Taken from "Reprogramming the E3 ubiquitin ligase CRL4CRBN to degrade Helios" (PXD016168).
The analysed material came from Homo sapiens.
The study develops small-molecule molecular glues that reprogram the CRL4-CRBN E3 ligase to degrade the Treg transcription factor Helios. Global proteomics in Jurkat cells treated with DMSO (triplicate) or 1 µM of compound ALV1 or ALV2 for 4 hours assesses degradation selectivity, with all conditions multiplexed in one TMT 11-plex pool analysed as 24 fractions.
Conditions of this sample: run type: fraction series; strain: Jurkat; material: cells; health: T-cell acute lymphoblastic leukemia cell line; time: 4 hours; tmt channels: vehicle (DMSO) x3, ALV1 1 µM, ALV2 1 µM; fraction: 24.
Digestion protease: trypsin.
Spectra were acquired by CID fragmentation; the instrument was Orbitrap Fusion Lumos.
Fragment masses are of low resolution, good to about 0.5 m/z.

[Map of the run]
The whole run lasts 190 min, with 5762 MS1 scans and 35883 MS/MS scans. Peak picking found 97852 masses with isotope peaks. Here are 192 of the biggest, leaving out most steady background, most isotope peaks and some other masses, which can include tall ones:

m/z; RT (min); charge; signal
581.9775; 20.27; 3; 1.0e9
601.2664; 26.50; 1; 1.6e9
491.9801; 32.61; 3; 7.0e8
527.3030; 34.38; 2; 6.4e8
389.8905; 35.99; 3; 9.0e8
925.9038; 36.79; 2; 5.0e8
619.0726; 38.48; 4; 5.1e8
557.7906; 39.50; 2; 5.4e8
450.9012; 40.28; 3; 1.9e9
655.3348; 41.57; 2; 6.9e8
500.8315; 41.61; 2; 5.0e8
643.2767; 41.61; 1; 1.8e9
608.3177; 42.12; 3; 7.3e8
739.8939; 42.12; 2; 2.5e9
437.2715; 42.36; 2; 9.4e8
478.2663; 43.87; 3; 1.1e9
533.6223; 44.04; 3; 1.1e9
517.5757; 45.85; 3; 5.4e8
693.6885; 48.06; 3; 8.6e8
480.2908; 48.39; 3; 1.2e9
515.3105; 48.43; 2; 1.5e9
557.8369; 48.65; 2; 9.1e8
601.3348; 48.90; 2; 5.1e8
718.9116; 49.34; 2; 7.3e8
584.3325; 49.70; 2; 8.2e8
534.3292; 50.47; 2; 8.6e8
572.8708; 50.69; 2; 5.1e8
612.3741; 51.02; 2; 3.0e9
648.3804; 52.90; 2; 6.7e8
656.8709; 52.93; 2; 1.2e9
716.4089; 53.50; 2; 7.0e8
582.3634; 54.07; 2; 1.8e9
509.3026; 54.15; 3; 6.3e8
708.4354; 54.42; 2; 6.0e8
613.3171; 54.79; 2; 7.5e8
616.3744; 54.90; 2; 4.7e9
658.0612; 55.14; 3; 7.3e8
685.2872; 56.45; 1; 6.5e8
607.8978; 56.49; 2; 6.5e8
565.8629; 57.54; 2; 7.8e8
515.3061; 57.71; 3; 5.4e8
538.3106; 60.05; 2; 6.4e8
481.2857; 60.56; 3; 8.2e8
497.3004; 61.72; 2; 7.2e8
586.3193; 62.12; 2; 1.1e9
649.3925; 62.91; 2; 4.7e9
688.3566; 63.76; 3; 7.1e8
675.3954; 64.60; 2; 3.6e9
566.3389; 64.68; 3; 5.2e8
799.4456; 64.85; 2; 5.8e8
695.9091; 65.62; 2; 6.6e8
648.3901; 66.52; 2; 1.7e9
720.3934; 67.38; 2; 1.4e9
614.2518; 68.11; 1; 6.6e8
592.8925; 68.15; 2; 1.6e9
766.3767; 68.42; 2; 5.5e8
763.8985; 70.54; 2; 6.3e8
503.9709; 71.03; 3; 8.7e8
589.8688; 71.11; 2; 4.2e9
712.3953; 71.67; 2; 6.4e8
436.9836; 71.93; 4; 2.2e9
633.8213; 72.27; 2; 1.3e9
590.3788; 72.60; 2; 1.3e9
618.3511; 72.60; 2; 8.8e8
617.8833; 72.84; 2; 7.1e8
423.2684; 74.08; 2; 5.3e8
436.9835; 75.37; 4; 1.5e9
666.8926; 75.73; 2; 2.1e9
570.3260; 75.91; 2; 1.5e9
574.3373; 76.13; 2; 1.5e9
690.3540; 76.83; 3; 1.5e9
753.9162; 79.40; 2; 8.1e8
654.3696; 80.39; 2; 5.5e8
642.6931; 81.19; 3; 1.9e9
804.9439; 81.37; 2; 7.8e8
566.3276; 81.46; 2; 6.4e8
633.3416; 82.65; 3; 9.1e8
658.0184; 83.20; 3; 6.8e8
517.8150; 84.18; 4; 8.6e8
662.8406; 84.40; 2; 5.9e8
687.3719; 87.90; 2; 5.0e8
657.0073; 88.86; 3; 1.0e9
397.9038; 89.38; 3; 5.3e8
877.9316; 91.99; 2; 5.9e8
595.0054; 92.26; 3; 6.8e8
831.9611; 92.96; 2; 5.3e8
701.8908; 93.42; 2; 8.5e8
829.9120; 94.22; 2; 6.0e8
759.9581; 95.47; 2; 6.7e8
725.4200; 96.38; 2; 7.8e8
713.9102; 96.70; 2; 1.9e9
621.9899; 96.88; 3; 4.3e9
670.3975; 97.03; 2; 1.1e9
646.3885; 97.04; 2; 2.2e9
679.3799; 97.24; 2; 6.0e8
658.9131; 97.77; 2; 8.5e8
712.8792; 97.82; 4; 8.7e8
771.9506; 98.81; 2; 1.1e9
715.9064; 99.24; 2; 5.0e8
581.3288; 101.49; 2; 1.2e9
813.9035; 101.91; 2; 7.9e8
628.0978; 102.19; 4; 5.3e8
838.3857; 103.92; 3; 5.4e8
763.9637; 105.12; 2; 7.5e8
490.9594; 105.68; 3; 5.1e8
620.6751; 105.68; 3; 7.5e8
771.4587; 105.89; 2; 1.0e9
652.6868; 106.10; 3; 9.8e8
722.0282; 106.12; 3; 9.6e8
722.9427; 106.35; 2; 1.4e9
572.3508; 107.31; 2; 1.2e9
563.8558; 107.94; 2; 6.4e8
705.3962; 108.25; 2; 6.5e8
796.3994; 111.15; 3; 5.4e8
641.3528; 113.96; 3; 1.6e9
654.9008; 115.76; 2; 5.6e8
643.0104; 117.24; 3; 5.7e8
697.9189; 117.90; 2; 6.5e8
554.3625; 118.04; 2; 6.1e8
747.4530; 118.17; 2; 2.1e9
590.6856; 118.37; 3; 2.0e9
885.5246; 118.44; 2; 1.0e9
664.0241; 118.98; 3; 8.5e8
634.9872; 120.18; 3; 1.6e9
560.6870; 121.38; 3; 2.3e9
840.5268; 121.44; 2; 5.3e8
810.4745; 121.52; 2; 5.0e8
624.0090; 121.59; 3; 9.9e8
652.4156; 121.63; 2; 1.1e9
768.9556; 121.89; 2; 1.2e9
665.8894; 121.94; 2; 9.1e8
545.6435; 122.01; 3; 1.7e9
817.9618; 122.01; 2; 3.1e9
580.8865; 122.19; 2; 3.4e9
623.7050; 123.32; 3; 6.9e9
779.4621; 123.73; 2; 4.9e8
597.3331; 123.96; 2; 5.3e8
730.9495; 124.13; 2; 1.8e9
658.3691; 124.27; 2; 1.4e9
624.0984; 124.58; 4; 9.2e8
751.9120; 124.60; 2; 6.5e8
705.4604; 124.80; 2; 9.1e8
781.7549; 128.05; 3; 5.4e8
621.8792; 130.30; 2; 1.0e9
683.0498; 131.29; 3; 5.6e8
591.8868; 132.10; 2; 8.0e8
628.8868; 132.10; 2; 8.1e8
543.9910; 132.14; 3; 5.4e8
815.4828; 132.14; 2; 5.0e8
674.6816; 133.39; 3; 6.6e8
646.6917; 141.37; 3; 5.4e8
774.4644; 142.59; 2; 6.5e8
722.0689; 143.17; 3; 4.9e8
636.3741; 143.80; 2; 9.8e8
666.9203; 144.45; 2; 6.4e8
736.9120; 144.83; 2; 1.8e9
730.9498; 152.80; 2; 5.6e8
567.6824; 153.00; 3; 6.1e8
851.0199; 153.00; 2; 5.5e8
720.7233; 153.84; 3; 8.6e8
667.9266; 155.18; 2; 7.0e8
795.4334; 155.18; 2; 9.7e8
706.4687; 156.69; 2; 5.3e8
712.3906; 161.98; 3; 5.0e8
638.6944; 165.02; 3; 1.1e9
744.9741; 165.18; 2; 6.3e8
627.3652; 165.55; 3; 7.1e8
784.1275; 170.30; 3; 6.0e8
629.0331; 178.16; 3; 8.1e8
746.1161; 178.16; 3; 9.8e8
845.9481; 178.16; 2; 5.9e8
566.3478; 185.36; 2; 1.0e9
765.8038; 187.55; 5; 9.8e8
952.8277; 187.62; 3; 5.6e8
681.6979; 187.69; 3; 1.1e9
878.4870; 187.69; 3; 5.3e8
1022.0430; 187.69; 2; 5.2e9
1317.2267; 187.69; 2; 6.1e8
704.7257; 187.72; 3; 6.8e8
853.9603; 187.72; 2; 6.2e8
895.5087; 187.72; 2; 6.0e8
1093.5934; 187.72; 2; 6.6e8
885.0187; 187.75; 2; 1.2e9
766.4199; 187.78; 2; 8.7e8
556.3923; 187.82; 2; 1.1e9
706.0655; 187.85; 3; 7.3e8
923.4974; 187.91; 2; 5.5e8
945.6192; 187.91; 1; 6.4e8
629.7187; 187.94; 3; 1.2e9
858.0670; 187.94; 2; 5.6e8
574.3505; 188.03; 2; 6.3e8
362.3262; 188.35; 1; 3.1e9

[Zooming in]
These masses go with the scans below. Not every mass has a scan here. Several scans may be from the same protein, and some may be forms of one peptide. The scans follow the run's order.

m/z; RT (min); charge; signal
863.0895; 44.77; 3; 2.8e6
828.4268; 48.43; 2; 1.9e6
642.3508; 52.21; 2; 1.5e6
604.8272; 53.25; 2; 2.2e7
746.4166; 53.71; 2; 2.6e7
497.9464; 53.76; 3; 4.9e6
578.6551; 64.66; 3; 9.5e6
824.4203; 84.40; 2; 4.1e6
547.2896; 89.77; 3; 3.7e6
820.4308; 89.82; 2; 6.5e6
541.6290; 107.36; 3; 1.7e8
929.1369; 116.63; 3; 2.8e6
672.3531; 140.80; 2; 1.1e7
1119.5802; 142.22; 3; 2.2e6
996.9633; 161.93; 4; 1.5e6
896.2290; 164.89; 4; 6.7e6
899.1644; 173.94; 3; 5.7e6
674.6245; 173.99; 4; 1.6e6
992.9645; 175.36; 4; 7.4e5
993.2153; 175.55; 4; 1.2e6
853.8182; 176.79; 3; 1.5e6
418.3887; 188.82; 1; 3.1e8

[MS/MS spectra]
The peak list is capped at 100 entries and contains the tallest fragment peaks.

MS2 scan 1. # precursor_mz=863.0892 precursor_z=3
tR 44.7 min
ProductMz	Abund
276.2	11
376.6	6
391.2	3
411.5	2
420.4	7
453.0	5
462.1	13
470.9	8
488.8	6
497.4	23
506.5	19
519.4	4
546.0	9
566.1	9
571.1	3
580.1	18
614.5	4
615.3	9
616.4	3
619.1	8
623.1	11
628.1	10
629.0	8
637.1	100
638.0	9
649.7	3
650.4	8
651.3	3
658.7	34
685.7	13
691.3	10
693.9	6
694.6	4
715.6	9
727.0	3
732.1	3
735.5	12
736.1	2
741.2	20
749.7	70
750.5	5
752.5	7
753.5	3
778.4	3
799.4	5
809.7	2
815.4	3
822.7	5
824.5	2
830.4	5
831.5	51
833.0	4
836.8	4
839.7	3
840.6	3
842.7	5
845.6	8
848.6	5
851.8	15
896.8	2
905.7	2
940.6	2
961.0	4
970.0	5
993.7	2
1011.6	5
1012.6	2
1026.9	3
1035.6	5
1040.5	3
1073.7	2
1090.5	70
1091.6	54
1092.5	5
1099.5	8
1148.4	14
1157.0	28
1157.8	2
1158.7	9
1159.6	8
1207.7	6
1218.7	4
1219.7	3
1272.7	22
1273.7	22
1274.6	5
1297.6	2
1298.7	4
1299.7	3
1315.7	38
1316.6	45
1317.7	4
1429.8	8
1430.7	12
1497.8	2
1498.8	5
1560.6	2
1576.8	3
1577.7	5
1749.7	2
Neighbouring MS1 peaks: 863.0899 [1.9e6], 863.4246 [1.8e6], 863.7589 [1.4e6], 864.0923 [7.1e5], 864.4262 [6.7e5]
What each peak is: 276.2 y2 | 391.2 y3 | 420.4 b6++ | 470.9 b7++ | 497.4 y8++ or b8-H2O++ | 506.5 b8++ | 519.4 y4 | 546.0 y9++ | 580.1 b9++ | 615.3 b4 | 616.4 b4 isotope | 628.1 b10-H2O++ | 637.1 b10++ | 650.4 y5 | 651.3 y5 isotope | 658.7 y11++ or y17+++ | 685.7 b11++ | 715.6 y12++ | 735.5 b5-NH3 | 749.7 b12++ | 752.5 b5 | 753.5 b5 isotope | 778.4 y6 | 824.5 y14++ | 839.7 b6 | 905.7 b15++ | 940.6 b7 | 1011.6 b8 | 1012.6 b8 isotope | 1090.5 y9 | 1091.6 y9 isotope | 1099.5 b18++ | 1157.0 b19++ | 1158.7 b9 | 1159.6 b9 isotope | 1218.7 y10 | 1219.7 y10 isotope | 1272.7 b10 | 1315.7 y11 | 1429.8 y12 | 1497.8 b12 | 1576.8 y13
Possible sequences: {"[+229.1629]-ASLNHSTAFNPQPQSQMQDTR": "99%"}
From: Runt-related transcription factor 1 (RUNX1, Q01196)

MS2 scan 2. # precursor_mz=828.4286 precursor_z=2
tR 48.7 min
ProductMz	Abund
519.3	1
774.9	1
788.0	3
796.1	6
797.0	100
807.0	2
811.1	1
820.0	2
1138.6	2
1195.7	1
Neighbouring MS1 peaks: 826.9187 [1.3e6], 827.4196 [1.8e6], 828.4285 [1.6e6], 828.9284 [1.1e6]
What each peak is: nothing assigned
Possible sequences: {"[+229.1629]-ASGM[+15.9949]TTLSAELSSR": "60%"}
From: Runt-related transcription factor 1 (RUNX1, Q01196), if the peptide is right

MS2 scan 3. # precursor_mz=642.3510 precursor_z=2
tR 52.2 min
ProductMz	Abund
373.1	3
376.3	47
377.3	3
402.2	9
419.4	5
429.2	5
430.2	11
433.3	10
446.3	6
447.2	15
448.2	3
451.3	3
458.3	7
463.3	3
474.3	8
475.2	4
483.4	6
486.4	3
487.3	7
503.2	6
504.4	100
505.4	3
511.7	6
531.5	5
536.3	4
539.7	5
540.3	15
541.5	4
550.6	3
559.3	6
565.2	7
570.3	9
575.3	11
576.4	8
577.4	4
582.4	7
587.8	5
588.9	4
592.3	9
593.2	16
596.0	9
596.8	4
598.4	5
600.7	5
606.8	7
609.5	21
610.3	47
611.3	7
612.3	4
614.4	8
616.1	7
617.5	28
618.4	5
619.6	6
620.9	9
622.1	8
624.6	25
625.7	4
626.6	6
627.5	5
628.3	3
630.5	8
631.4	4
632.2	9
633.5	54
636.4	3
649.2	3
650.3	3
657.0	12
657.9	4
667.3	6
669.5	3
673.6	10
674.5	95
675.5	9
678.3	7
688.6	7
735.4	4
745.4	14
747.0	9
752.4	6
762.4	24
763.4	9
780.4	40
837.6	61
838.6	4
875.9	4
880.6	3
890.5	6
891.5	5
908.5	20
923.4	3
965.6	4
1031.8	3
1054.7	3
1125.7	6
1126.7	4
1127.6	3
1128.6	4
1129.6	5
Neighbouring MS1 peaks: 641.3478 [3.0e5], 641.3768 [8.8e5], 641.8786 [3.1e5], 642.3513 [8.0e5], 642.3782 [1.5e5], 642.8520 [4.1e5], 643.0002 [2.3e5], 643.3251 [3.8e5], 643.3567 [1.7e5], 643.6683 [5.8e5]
What each peak is: 376.3 y1 | 377.3 y1 isotope | 429.2 b5-H2O | 430.2 b5-NH3 | 447.2 b5 | 448.2 b5 isotope | 486.4 y2-H2O | 487.3 y2-NH3 | 504.4 y2 | 505.4 y2 isotope | 540.3 y8++ | 592.3 b6-H2O | 593.2 b6-NH3 | 610.3 b6 | 611.3 b6 isotope | 617.5 y3 | 618.4 y3 isotope | 633.5 parent-H2O++ | 667.3 b7 | 674.5 y4 | 675.5 y4 isotope | 762.4 b8-H2O | 780.4 b8 | 837.6 y5 | 838.6 y5 isotope | 890.5 b9-H2O | 908.5 b9 | 965.6 y6
Possible sequences: {"GFGGQYGIQK[+229.1629]": "99%"}
From: Hematopoietic lineage cell-specific protein (HCLS1, P14317)

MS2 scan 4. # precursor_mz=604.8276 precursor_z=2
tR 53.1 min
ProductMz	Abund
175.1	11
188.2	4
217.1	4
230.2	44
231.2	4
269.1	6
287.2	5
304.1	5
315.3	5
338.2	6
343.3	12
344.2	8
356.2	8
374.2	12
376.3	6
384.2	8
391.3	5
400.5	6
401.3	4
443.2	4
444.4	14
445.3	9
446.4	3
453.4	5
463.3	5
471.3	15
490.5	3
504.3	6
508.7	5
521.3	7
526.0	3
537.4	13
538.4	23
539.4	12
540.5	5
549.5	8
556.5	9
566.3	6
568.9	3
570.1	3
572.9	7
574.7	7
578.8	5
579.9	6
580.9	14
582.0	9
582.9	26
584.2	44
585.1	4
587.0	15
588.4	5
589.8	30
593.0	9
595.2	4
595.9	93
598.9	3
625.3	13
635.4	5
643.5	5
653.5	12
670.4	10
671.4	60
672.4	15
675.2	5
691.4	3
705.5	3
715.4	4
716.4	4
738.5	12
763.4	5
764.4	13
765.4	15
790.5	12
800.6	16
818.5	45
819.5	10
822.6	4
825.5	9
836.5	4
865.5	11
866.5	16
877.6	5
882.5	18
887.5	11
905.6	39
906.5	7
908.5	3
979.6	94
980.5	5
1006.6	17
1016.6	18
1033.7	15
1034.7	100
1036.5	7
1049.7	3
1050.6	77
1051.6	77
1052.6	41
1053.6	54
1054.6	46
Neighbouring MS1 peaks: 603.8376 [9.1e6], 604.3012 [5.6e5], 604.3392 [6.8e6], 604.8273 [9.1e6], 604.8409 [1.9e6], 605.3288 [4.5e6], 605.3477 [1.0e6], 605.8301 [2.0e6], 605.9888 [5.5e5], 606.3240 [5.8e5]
What each peak is: 175.1 y1 | 287.2 y2-NH3 | 356.2 a2 | 374.2 y3-NH3 | 384.2 b2 | 391.3 y3 | 453.4 b3-H2O | 471.3 b3 | 521.3 y4-NH3 | 538.4 y4 | 556.5 a4 | 595.9 parent-H2O++ | 625.3 y5 | 643.5 a5 | 653.5 b5-H2O | 671.4 b5 | 672.4 b5 isotope | 738.5 y6 | 790.5 a6 | 800.6 b6-H2O | 818.5 b6 | 819.5 b6 isotope | 825.5 y7 | 865.5 y8-NH3 | 877.6 a7 | 882.5 y8 | 887.5 b7-H2O | 905.6 b7 | 906.5 b7 isotope | 1006.6 a8 | 1016.6 b8-H2O | 1034.7 b8
Possible sequences: {"[+229.1629]-PGSLSFSER": "99%"}
From: Runt-related transcription factor 1 (RUNX1, Q01196)

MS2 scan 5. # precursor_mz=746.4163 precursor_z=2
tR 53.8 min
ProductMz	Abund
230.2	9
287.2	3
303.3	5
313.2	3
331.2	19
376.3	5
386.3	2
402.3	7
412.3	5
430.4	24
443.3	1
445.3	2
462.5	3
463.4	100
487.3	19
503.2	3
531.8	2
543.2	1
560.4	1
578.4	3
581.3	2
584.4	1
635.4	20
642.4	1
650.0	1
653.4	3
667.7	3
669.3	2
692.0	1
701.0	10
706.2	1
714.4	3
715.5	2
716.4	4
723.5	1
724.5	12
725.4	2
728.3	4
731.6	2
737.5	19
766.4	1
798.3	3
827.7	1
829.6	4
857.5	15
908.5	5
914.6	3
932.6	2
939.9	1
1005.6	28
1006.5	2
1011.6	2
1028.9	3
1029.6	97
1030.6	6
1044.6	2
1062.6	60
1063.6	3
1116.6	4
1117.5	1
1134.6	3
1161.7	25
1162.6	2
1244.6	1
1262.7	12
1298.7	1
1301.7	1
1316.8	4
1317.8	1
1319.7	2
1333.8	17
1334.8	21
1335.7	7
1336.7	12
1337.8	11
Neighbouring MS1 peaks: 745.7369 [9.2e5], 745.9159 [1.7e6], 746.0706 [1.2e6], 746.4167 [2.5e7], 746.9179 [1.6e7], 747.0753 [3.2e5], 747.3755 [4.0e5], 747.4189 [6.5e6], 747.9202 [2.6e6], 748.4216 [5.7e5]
What each peak is: 303.3 a1 | 331.2 b1 | 376.3 y1 | 402.3 a2 | 412.3 b2-H2O | 430.4 b2 | 463.4 y2 | 487.3 b3 | 503.2 y7++ | 578.4 y3 | 635.4 y4 | 716.4 a5 | 737.5 parent-H2O++ | 829.6 a6 | 857.5 b6 | 908.5 y6 | 914.6 b7 | 1005.6 y7 | 1006.5 y7 isotope | 1011.6 b8-H2O | 1029.6 b8 | 1030.6 b8 isotope | 1044.6 y8-H2O | 1062.6 y8 | 1063.6 y8 isotope | 1116.6 b9 | 1117.5 b9 isotope | 1161.7 y9 | 1162.6 y9 isotope
Possible sequences: {"[+229.1629]-TVGPC[+57.0215]LGDSK[+229.1629]": "99%"}
From: Telomere-associated protein RIF1 (RIF1, Q5UIP0)

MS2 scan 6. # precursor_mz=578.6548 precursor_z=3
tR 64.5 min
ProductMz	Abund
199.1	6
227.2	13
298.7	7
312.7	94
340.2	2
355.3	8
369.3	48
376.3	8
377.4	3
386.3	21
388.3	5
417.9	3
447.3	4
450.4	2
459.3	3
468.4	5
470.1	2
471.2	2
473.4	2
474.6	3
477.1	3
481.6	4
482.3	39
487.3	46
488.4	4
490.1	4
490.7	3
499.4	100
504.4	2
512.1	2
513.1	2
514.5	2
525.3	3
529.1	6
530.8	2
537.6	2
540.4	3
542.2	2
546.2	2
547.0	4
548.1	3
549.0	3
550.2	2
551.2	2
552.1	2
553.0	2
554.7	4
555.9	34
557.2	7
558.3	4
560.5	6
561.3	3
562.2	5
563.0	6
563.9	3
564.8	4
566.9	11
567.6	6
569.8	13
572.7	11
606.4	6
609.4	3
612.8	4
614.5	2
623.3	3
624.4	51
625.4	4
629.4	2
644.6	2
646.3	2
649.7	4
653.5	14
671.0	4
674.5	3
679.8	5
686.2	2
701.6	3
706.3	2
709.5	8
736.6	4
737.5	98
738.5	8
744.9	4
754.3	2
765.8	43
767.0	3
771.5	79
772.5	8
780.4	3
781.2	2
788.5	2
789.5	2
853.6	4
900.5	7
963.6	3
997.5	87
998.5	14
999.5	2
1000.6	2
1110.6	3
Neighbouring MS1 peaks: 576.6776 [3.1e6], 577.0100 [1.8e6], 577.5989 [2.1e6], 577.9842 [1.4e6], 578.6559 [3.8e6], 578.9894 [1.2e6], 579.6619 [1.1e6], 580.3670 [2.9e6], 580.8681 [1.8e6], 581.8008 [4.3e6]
What each peak is: 312.7 b4++ | 369.3 b5++ | 386.3 y7++ | 388.3 b2 | 447.3 y4 | 482.3 b7++ | 487.3 b3 | 488.4 b3 isotope | 499.4 y9++ | 555.9 y10++ | 572.7 parent-H2O+++ | 606.4 b4-H2O | 624.4 b4 or y11++ | 674.5 y6 | 709.5 a5 | 737.5 b5 | 738.5 b5 isotope | 771.5 y7 | 772.5 y7 isotope | 900.5 y8 | 963.6 b7 | 997.5 y9 | 998.5 y9 isotope | 1110.6 y10
Possible sequences: {"[+229.1629]-TGVHLPEPNLNSAR": "99%"}
From: Zinc finger protein 106 (ZNF106, Q9H2Y7)

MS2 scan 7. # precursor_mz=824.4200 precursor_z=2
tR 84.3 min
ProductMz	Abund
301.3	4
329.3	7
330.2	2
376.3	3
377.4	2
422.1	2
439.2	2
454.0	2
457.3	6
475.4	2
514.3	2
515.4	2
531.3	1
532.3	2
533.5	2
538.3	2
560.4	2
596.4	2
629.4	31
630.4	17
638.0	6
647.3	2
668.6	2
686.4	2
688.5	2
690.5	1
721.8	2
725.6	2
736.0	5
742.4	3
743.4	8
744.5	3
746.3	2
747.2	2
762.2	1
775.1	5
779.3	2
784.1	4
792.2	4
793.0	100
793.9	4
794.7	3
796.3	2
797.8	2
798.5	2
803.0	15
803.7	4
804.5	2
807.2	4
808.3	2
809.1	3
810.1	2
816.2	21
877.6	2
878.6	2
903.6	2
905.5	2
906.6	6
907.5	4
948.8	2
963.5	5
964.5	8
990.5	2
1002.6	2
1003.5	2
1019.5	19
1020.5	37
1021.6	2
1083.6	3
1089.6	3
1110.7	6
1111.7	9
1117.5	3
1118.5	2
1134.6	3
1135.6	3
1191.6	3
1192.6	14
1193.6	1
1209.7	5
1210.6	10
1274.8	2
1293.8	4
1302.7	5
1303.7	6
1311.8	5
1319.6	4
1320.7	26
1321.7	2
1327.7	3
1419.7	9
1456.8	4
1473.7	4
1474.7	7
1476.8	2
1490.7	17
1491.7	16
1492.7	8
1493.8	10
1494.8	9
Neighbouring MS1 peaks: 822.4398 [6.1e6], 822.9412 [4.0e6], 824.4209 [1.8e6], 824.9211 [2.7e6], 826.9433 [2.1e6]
What each peak is: 301.3 a1 | 329.3 b1 | 457.3 b2 | 514.3 b3 | 538.3 y4 | 629.4 b4 | 630.4 b4 isotope | 742.4 y6 | 743.4 b5 | 744.5 b5 isotope | 816.2 parent-NH3++ | 906.6 b6 | 907.5 b6 isotope | 963.5 b7 | 1019.5 y8 | 1110.7 b8 | 1117.5 y9-NH3 | 1118.5 y9-NH3 isotope | 1134.6 y9 | 1192.6 b9-NH3 | 1193.6 b9-NH3 isotope | 1209.7 b9 | 1293.8 b10-NH3 | 1302.7 y11-NH3 | 1319.6 y11 | 1456.8 b11-NH3 | 1473.7 b11
Possible sequences: {"[+229.1629]-VQGDNYGFVTYR": "99%"}
From: Peroxisome proliferator-activated receptor gamma coactivator-related protein 1 (PPRC1, Q5VV67)

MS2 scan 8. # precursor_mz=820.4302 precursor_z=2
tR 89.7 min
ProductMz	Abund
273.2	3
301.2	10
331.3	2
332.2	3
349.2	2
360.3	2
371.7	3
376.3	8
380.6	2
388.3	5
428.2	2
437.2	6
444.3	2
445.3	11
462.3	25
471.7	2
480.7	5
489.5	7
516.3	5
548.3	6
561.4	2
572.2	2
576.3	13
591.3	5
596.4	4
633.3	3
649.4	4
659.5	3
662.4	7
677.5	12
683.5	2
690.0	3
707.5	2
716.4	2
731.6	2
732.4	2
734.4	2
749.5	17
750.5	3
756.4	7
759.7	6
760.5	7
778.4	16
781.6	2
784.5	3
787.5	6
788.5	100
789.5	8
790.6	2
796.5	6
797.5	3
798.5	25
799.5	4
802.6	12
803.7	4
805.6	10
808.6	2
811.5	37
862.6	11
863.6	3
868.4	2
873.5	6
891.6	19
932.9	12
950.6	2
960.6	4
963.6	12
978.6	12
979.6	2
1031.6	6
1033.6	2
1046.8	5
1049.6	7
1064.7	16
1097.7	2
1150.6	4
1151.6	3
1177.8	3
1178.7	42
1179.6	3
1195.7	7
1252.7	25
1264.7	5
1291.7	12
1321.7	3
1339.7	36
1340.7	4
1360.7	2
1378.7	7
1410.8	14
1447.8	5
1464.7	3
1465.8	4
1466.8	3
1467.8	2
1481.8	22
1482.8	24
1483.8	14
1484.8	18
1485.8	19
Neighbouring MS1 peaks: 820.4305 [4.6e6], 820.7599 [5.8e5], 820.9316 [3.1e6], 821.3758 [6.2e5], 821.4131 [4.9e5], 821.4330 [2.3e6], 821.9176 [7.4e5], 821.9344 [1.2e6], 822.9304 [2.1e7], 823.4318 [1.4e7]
What each peak is: 273.2 a1 | 301.2 b1 | 331.3 y3-H2O | 332.2 y3-NH3 | 349.2 y3 | 360.3 a2 | 388.3 b2 | 444.3 y4-H2O | 445.3 b3 | 462.3 y4 | 548.3 a4 | 576.3 b4 | 591.3 y5 | 649.4 a5 | 659.5 b5-H2O | 662.4 y6 | 677.5 b5 | 732.4 y7-NH3 | 749.5 y7 | 760.5 b6-H2O | 778.4 b6 | 811.5 parent-H2O++ | 862.6 y8 | 873.5 b7-H2O | 891.6 b7 | 950.6 a8 | 960.6 b8-H2O | 963.6 y9 | 978.6 b8 | 979.6 b8 isotope | 1031.6 b9-H2O | 1049.6 b9 | 1064.7 y10 | 1178.7 b10 | 1179.6 b10 isotope | 1195.7 y11 | 1252.7 y12 | 1291.7 b11 | 1321.7 y13-H2O | 1339.7 y13 | 1340.7 y13 isotope | 1360.7 b12-H2O | 1378.7 b12 | 1447.8 b13-H2O | 1465.8 b13 | 1466.8 b13 isotope
Possible sequences: {"[+229.1629]-ASGMTTLSAELSSR": "99%"}
From: Runt-related transcription factor 1 (RUNX1, Q01196)

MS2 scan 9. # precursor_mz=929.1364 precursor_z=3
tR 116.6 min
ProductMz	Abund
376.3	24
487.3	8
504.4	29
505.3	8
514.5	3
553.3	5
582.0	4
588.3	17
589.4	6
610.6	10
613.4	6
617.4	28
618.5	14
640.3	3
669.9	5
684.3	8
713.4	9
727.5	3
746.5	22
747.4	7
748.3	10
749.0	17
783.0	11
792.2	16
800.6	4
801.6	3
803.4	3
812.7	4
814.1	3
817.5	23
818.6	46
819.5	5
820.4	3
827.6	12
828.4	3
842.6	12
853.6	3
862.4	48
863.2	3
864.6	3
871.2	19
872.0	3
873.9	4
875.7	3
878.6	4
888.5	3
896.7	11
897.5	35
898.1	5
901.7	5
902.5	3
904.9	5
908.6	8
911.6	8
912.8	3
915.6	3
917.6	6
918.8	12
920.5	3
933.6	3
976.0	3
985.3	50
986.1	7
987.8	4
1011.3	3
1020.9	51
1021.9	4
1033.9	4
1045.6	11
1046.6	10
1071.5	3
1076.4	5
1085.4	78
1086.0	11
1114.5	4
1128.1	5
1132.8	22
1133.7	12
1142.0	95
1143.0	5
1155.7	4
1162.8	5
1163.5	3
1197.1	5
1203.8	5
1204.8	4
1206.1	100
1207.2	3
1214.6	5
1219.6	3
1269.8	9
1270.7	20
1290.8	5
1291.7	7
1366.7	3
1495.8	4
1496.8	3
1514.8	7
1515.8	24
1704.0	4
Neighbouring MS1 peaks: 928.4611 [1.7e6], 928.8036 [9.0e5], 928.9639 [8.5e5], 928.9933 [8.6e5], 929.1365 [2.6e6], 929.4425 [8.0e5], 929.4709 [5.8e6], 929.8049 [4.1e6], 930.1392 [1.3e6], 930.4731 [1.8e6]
What each peak is: 376.3 y1 | 487.3 y2-NH3 | 504.4 y2 | 505.3 y2 isotope | 553.3 b3 | 610.6 b9++ | 617.4 y3 | 618.5 y3 isotope | 640.3 b4 | 684.3 b10++ | 746.5 y4 | 747.4 y4 isotope | 748.3 b11++ | 783.0 b12-H2O++ | 792.2 b12++ | 803.4 b5 | 817.5 y5 | 818.6 b13-H2O++ | 827.6 b13++ | 871.2 b14++ | 985.3 b16++ | 1020.9 b17++ | 1045.6 y7 | 1085.4 b18++ | 1132.8 y8 or b19-H2O++ | 1142.0 b19++ | 1203.8 y9 | 1204.8 y9 isotope | 1206.1 b20++ | 1219.6 b9 | 1290.8 y10 | 1366.7 b10 | 1495.8 b11 | 1496.8 b11 isotope
Possible sequences: {"[+229.1629]-SHVSYETEGFESASLDAELQK[+229.1629]": "99%"}
From: Zinc finger protein 106 (ZNF106, Q9H2Y7)

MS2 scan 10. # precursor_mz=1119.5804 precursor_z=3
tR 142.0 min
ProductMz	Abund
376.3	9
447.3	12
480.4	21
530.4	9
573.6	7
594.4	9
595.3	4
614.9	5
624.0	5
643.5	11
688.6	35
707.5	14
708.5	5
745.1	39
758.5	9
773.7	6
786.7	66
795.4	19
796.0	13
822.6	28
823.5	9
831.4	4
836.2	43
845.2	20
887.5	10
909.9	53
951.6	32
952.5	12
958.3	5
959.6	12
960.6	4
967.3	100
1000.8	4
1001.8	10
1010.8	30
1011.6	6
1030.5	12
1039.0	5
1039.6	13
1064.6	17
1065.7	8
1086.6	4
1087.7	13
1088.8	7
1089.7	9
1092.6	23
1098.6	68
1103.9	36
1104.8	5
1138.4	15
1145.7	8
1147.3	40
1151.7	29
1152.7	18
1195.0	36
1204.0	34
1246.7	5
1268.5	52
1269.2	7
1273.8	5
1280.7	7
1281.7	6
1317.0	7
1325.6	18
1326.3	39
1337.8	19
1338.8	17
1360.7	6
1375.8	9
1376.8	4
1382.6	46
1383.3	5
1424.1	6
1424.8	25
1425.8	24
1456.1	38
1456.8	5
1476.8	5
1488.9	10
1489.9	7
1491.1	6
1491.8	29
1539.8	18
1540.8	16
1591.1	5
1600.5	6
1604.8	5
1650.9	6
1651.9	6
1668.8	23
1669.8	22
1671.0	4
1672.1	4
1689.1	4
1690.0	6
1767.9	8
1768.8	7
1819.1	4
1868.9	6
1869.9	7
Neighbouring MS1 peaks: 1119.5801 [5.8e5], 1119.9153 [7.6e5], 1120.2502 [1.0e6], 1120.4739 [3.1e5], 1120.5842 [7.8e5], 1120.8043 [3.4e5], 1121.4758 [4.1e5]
What each peak is: 376.3 y1 | 447.3 y2 | 480.4 b4++ | 573.6 b6++ | 594.4 y3 | 595.3 y3 isotope | 624.0 b7++ | 688.6 b8++ | 707.5 y4 | 708.5 y4 isotope | 745.1 b9++ | 795.4 b10++ | 822.6 y5 | 823.5 y5 isotope | 845.2 b11++ | 909.9 b12++ | 951.6 y6 | 952.5 y6 isotope | 959.6 b4 | 960.6 b4 isotope | 967.3 b13++ | 1001.8 b14-H2O++ | 1010.8 b14++ | 1064.6 y7 | 1065.7 y7 isotope | 1103.9 b16++ | 1145.7 b6 | 1147.3 b17++ | 1151.7 y8 | 1152.7 y8 isotope | 1204.0 b18++ | 1246.7 b7 | 1268.5 b19++ | 1280.7 y9 | 1281.7 y9 isotope | 1325.6 b20++ | 1337.8 y10 | 1338.8 y10 isotope | 1375.8 b8 | 1382.6 b21++ | 1424.8 y11 | 1425.8 y11 isotope | 1456.1 b22++ | 1488.9 b9 | 1489.9 b9 isotope | 1539.8 y12 | 1540.8 y12 isotope | 1650.9 y13-H2O | 1668.8 y13 | 1669.8 y13 isotope | 1689.1 b11 | 1767.9 y14 | 1768.8 y14 isotope | 1868.9 y15 | 1869.9 y15 isotope
Possible sequences: {"[+229.1629]-K[+229.1629]QEDSVTELTVEDSGESLEDLM[+15.9949]AK[+229.1629]": "99%"}
From: Ubiquitin-like modifier-activating enzyme 5 (UBA5, Q9GZZ9)

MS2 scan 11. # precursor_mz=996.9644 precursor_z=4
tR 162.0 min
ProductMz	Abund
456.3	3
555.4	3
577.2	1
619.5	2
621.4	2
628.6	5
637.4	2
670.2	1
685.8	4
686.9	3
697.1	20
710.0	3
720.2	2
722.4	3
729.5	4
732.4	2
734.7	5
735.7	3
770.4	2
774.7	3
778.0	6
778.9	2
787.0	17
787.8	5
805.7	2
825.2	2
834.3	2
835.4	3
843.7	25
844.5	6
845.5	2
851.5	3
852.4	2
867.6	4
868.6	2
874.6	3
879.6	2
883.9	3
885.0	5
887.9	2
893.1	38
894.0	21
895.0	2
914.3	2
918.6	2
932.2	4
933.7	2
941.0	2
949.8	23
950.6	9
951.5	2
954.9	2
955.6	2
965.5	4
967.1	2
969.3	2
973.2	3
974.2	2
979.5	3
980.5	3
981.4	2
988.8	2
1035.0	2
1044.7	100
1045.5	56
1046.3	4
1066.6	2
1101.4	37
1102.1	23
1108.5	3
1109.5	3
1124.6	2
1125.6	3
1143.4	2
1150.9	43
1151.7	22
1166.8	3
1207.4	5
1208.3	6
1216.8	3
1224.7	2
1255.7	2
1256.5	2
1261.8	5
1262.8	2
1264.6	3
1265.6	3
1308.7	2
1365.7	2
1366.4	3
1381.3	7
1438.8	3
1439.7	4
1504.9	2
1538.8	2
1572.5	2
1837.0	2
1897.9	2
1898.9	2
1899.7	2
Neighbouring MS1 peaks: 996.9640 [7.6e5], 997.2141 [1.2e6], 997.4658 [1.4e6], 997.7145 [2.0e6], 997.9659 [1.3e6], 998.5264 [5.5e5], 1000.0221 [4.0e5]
What each peak is: 697.1 y16+++ | 710.0 y10++ | 722.4 b4 | 787.0 b11++ | 843.7 y20+++ or b12++ | 851.5 b5 | 852.4 b5 isotope | 867.6 y5-NH3 | 868.6 y5-NH3 isotope | 874.6 y13++ | 893.1 b13++ | 949.8 b14++ | 980.5 b6 | 981.4 b6 isotope | 1044.7 y16++ | 1101.4 y17++ | 1108.5 b7 | 1125.6 y8-H2O | 1150.9 y18++ | 1207.4 y19++ | 1264.6 y20++ | 1572.5 b11 | 1897.9 b14 | 1898.9 b14 isotope
Possible sequences: {"[+229.1629]-M[+15.9949]MITEEQM[+15.9949]DSDIVIPQDVTEDC[+57.0215]GMAEHLEK[+229.1629]": "75%", "[+229.1629]-MM[+15.9949]ITEEQM[+15.9949]DSDIVIPQDVTEDC[+57.0215]GMAEHLEK[+229.1629]": "25%"}
The peaks do not settle the modification site.
From: Telomere-associated protein RIF1 (RIF1, Q5UIP0)

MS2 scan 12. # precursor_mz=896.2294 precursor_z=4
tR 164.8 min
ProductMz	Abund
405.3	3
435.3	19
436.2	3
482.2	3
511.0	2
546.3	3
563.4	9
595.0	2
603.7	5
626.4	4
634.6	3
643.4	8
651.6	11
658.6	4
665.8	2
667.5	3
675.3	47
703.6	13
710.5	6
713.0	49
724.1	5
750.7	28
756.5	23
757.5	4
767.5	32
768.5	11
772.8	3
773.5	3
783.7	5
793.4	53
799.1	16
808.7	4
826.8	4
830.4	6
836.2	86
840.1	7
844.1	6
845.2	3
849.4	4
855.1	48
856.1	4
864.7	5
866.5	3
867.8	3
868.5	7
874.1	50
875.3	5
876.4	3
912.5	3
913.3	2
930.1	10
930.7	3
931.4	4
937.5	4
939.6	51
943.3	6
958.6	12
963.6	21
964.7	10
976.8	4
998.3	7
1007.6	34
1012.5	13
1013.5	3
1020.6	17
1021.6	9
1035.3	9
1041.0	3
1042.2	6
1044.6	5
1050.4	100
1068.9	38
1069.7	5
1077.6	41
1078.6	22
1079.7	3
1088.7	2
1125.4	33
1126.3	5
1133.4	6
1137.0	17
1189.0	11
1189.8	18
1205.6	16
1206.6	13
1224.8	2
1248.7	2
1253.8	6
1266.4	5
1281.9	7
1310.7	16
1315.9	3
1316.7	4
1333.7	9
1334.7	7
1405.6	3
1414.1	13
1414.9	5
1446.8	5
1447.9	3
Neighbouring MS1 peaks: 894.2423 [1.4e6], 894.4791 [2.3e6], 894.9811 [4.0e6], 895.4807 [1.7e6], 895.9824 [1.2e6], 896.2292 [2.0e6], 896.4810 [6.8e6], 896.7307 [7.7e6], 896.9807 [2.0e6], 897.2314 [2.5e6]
What each peak is: 435.3 y3 | 436.2 y3 isotope | 546.3 y4-NH3 | 563.4 y4 | 643.4 b4 | 651.6 b17+++ | 675.3 b18+++ | 710.5 y5 | 713.0 b19+++ | 750.7 b20+++ | 756.5 b5 | 757.5 b5 isotope | 767.5 y6 | 768.5 y6 isotope | 793.4 b21+++ | 836.2 b22+++ | 849.4 y7-NH3 | 855.1 b23+++ | 866.5 y7 | 874.1 b24+++ | 912.5 b16++ | 939.6 b26+++ | 958.6 b27+++ | 963.6 y8 | 964.7 y8 isotope | 1007.6 b28+++ | 1012.5 b18++ | 1020.6 y9 | 1021.6 y9 isotope | 1050.4 b29+++ | 1068.9 b19++ | 1077.6 y10 | 1078.6 y10 isotope | 1125.4 b20++ | 1137.0 b31+++ | 1205.6 y11 | 1206.6 y11 isotope | 1281.9 b23++ | 1310.7 b24++ | 1316.7 y12-NH3 | 1333.7 y12 | 1334.7 y12 isotope | 1414.1 y27++ | 1446.8 y13 | 1447.9 y13 isotope
Possible sequences: {"[+229.1629]-NNNAIPVVGEGLHAAHQAILQQGGPVGFQPYR": "99%"}
From: E3 ubiquitin-protein ligase MARCHF6 (MARCHF6, O60337)

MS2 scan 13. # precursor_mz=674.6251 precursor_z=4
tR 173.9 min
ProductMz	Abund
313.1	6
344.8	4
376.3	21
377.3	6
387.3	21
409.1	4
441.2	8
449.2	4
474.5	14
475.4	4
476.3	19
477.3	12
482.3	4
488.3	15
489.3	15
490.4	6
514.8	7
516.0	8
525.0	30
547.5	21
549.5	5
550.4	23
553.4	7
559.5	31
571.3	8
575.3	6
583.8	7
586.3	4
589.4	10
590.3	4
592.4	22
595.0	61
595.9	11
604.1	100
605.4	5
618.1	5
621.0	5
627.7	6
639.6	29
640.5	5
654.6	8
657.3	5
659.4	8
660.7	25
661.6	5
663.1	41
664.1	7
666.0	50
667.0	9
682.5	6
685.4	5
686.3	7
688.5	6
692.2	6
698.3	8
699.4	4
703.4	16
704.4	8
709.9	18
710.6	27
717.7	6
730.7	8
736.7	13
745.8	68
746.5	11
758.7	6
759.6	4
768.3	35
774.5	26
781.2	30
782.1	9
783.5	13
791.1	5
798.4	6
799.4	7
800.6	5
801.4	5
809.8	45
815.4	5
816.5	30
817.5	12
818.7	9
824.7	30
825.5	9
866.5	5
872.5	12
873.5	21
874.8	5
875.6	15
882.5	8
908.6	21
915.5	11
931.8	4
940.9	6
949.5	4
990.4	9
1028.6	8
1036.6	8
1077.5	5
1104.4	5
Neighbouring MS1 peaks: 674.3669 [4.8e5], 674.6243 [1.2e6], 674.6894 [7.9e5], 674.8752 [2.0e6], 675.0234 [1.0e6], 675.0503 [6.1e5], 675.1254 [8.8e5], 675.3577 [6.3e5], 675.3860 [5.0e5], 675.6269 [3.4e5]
What each peak is: 376.3 y1 | 377.3 y1 isotope | 525.0 b7++ | 575.3 b3 | 604.1 y3 or b9++ | 639.6 b10++ | 688.5 b4 | 709.9 y11++ | 745.8 y12++ | 781.2 y13++ | 798.4 b5-H2O | 816.5 b5 | 817.5 b5 isotope | 824.7 y14++ | 990.4 b17++
Possible sequences: {"[+229.1629]-ESELQMTSAASPHPGLLLDLK[+229.1629]": "99%"}
From: Zinc finger protein 106 (ZNF106, Q9H2Y7)

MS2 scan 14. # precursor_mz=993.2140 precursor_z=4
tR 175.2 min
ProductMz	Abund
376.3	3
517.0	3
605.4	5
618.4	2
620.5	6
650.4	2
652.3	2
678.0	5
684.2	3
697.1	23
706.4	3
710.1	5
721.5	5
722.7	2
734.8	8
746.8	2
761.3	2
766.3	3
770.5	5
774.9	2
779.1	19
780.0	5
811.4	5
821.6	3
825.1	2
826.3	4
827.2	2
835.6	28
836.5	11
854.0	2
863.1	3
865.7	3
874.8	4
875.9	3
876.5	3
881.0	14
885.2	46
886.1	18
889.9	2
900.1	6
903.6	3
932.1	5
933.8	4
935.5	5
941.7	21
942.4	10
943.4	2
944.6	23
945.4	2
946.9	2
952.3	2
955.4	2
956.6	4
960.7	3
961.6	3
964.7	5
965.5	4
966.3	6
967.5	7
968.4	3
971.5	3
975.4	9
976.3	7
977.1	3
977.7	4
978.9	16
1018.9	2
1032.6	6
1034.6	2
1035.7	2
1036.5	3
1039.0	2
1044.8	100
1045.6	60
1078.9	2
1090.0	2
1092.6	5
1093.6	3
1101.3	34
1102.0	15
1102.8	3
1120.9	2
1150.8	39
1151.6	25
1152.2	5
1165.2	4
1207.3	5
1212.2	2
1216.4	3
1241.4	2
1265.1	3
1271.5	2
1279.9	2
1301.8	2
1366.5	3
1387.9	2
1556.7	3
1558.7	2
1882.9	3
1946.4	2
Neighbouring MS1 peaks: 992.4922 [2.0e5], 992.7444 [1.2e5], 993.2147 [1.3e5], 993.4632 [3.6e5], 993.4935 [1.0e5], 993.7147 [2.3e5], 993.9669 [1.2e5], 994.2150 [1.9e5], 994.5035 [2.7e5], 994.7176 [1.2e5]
What each peak is: 376.3 y1 | 605.4 b3 | 618.4 y3 | 697.1 y16+++ | 706.4 b4 | 734.8 y17+++ | 779.1 b11++ | 835.6 b5 or b12++ | 885.2 b13++ | 941.7 b14++ | 1044.8 y16++ | 1092.6 b7 | 1093.6 b7 isotope | 1101.3 y17++ | 1150.8 y18++ | 1207.3 y19++ | 1556.7 b11
Possible sequences: {"[+229.1629]-MMITEEQM[+15.9949]DSDIVIPQDVTEDC[+57.0215]GMAEHLEK[+229.1629] selected as M+1": "65%", "[+229.1629]-MMITEEQM[+15.9949]DSDIVIPQ[+0.9840]DVTEDC[+57.0215]GMAEHLEK[+229.1629]": "10%"}
Deamidation and a 13C precursor both add about 1 Da.
From: Telomere-associated protein RIF1 (RIF1, Q5UIP0), if the peptide is right

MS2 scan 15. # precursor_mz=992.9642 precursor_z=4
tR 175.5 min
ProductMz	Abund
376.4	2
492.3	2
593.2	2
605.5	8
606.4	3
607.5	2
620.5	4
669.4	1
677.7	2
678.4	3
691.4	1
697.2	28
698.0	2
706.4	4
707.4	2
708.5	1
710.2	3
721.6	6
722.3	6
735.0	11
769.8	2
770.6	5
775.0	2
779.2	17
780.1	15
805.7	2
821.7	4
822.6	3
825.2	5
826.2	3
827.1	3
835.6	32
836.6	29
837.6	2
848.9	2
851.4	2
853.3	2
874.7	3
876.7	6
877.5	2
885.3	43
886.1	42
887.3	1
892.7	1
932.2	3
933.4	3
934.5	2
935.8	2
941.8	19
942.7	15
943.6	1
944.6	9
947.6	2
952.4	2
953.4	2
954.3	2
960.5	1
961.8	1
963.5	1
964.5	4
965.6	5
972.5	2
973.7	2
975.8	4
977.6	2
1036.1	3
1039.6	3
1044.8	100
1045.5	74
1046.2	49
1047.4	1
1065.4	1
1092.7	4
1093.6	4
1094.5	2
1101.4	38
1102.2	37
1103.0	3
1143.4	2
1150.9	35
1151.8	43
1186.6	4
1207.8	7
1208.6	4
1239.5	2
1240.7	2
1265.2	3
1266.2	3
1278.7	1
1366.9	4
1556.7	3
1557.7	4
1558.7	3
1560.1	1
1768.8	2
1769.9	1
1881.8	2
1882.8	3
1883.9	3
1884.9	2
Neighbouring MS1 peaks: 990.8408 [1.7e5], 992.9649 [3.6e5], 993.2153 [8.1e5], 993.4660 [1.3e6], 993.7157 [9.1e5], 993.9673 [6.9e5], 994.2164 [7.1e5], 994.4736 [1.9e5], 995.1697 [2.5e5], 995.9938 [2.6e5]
What each peak is: 605.5 b3 | 606.4 b3 isotope | 697.2 y16+++ | 706.4 b4 | 779.2 b11++ | 835.6 b5 or b12++ | 932.2 y14++ | 941.8 b14++ | 964.5 b6 | 1044.8 y16++ | 1101.4 y17++ | 1150.9 y18++ | 1556.7 b11
Possible sequences: {"[+229.1629]-MMITEEQM[+15.9949]DSDIVIPQDVTEDC[+57.0215]GMAEHLEK[+229.1629]": "90%", "[+229.1629]-M[+15.9949]MITEEQMDSDIVIPQDVTEDC[+57.0215]GMAEHLEK[+229.1629]": "5%"}
The peaks do not settle the modification site.
From: Telomere-associated protein RIF1 (RIF1, Q5UIP0)

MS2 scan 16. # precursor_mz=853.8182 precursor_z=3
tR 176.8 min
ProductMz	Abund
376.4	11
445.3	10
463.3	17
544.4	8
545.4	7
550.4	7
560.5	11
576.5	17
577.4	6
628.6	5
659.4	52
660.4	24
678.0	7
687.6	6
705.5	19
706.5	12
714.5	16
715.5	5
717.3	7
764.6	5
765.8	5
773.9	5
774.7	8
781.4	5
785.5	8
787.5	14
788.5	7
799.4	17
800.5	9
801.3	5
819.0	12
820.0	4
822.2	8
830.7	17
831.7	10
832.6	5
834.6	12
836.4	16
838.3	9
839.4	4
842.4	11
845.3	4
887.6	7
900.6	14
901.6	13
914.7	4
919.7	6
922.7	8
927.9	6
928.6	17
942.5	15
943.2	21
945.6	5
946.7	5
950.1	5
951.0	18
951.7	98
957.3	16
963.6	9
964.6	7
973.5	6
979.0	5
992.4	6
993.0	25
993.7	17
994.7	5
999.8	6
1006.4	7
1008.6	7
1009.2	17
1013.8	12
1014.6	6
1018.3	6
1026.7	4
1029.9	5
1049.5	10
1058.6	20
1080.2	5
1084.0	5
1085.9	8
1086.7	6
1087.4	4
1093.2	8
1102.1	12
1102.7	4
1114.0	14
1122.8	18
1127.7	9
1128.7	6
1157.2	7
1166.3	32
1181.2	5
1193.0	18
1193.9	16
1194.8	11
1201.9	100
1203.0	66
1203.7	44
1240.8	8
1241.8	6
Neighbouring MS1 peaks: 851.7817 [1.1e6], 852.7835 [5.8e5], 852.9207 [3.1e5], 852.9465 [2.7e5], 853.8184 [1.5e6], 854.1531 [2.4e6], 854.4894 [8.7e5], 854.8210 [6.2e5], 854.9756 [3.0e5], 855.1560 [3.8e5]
What each peak is: 376.4 y1 | 445.3 b2 | 463.3 y2 | 544.4 b3 | 560.5 y7++ | 576.5 y3 | 577.4 y3 isotope | 659.4 b4 | 705.5 y4 | 706.5 y4 isotope | 787.5 b5 | 788.5 b5 isotope | 799.4 b12++ | 830.7 y12++ | 834.6 y5 | 900.6 b6 | 945.6 y6-H2O | 951.0 y14++ | 963.6 y6 | 1008.6 y15++ | 1013.8 b7 | 1014.6 b7 isotope | 1127.7 b8 | 1128.7 b8 isotope | 1240.8 b9 | 1241.8 b9 isotope
Possible sequences: {"[+229.1629]-SQVDQLLNISLREEELSK[+229.1629]": "99%"}
From: Zinc finger protein 106 (ZNF106, Q9H2Y7)

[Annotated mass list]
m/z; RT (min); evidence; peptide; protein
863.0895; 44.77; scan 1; [+229.1629]-ASLNHSTAFNPQPQSQMQDTR; RUNX1
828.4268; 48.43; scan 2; [+229.1629]-ASGM[+15.9949]TTLSAELSSR (uncertain); RUNX1, if the peptide is right
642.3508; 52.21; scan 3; GFGGQYGIQK[+229.1629]; HCLS1
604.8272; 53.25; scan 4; [+229.1629]-PGSLSFSER; RUNX1
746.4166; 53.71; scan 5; [+229.1629]-TVGPC[+57.0215]LGDSK[+229.1629]; RIF1
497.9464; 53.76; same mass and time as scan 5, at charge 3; [+229.1629]-TVGPC[+57.0215]LGDSK[+229.1629]; RIF1
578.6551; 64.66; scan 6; [+229.1629]-TGVHLPEPNLNSAR; ZNF106
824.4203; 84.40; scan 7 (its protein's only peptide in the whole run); [+229.1629]-VQGDNYGFVTYR; PPRC1 (rests on one peptide)
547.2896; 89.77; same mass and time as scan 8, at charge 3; [+229.1629]-ASGMTTLSAELSSR; RUNX1
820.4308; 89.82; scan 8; [+229.1629]-ASGMTTLSAELSSR; RUNX1
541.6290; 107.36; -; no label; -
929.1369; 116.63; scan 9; [+229.1629]-SHVSYETEGFESASLDAELQK[+229.1629]; ZNF106
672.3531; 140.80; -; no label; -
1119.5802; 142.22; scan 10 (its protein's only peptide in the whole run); [+229.1629]-K[+229.1629]QEDSVTELTVEDSGESLEDLM[+15.9949]AK[+229.1629]; UBA5 (rests on one peptide)
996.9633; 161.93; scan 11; [+229.1629]-M[+15.9949]MITEEQM[+15.9949]DSDIVIPQDVTEDC[+57.0215]GMAEHLEK[+229.1629] (site uncertain); RIF1
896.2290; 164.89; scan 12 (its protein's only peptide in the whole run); [+229.1629]-NNNAIPVVGEGLHAAHQAILQQGGPVGFQPYR; MARCHF6 (rests on one peptide)
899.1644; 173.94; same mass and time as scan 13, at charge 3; [+229.1629]-ESELQMTSAASPHPGLLLDLK[+229.1629]; ZNF106
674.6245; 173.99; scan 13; [+229.1629]-ESELQMTSAASPHPGLLLDLK[+229.1629]; ZNF106
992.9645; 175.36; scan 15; [+229.1629]-MMITEEQM[+15.9949]DSDIVIPQDVTEDC[+57.0215]GMAEHLEK[+229.1629] (site uncertain); RIF1
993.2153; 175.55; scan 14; [+229.1629]-MMITEEQM[+15.9949]DSDIVIPQDVTEDC[+57.0215]GMAEHLEK[+229.1629] selected as M+1 (uncertain); RIF1, if the peptide is right
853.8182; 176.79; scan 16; [+229.1629]-SQVDQLLNISLREEELSK[+229.1629]; ZNF106
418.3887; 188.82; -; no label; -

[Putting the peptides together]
- Scans 1, 4 and 8: 3 peptides of Runt-related transcription factor 1 (RUNX1, Q01196). These scans cover residues 189-197, 224-244 and 280-293 of its 453 residues. Scan 2 may belong here too.
- Scans 5, 11 and 15: 2 peptides of Telomere-associated protein RIF1 (RIF1, Q5UIP0). These scans cover residues 1118-1147 and 1861-1870 of its 2472 residues. Scan 14 may belong here too.
- Scans 6, 9, 13 and 16: 4 peptides of Zinc finger protein 106 (ZNF106, Q9H2Y7). These scans cover residues 651-671, 685-705, 742-755 and 1048-1065 of its 1883 residues.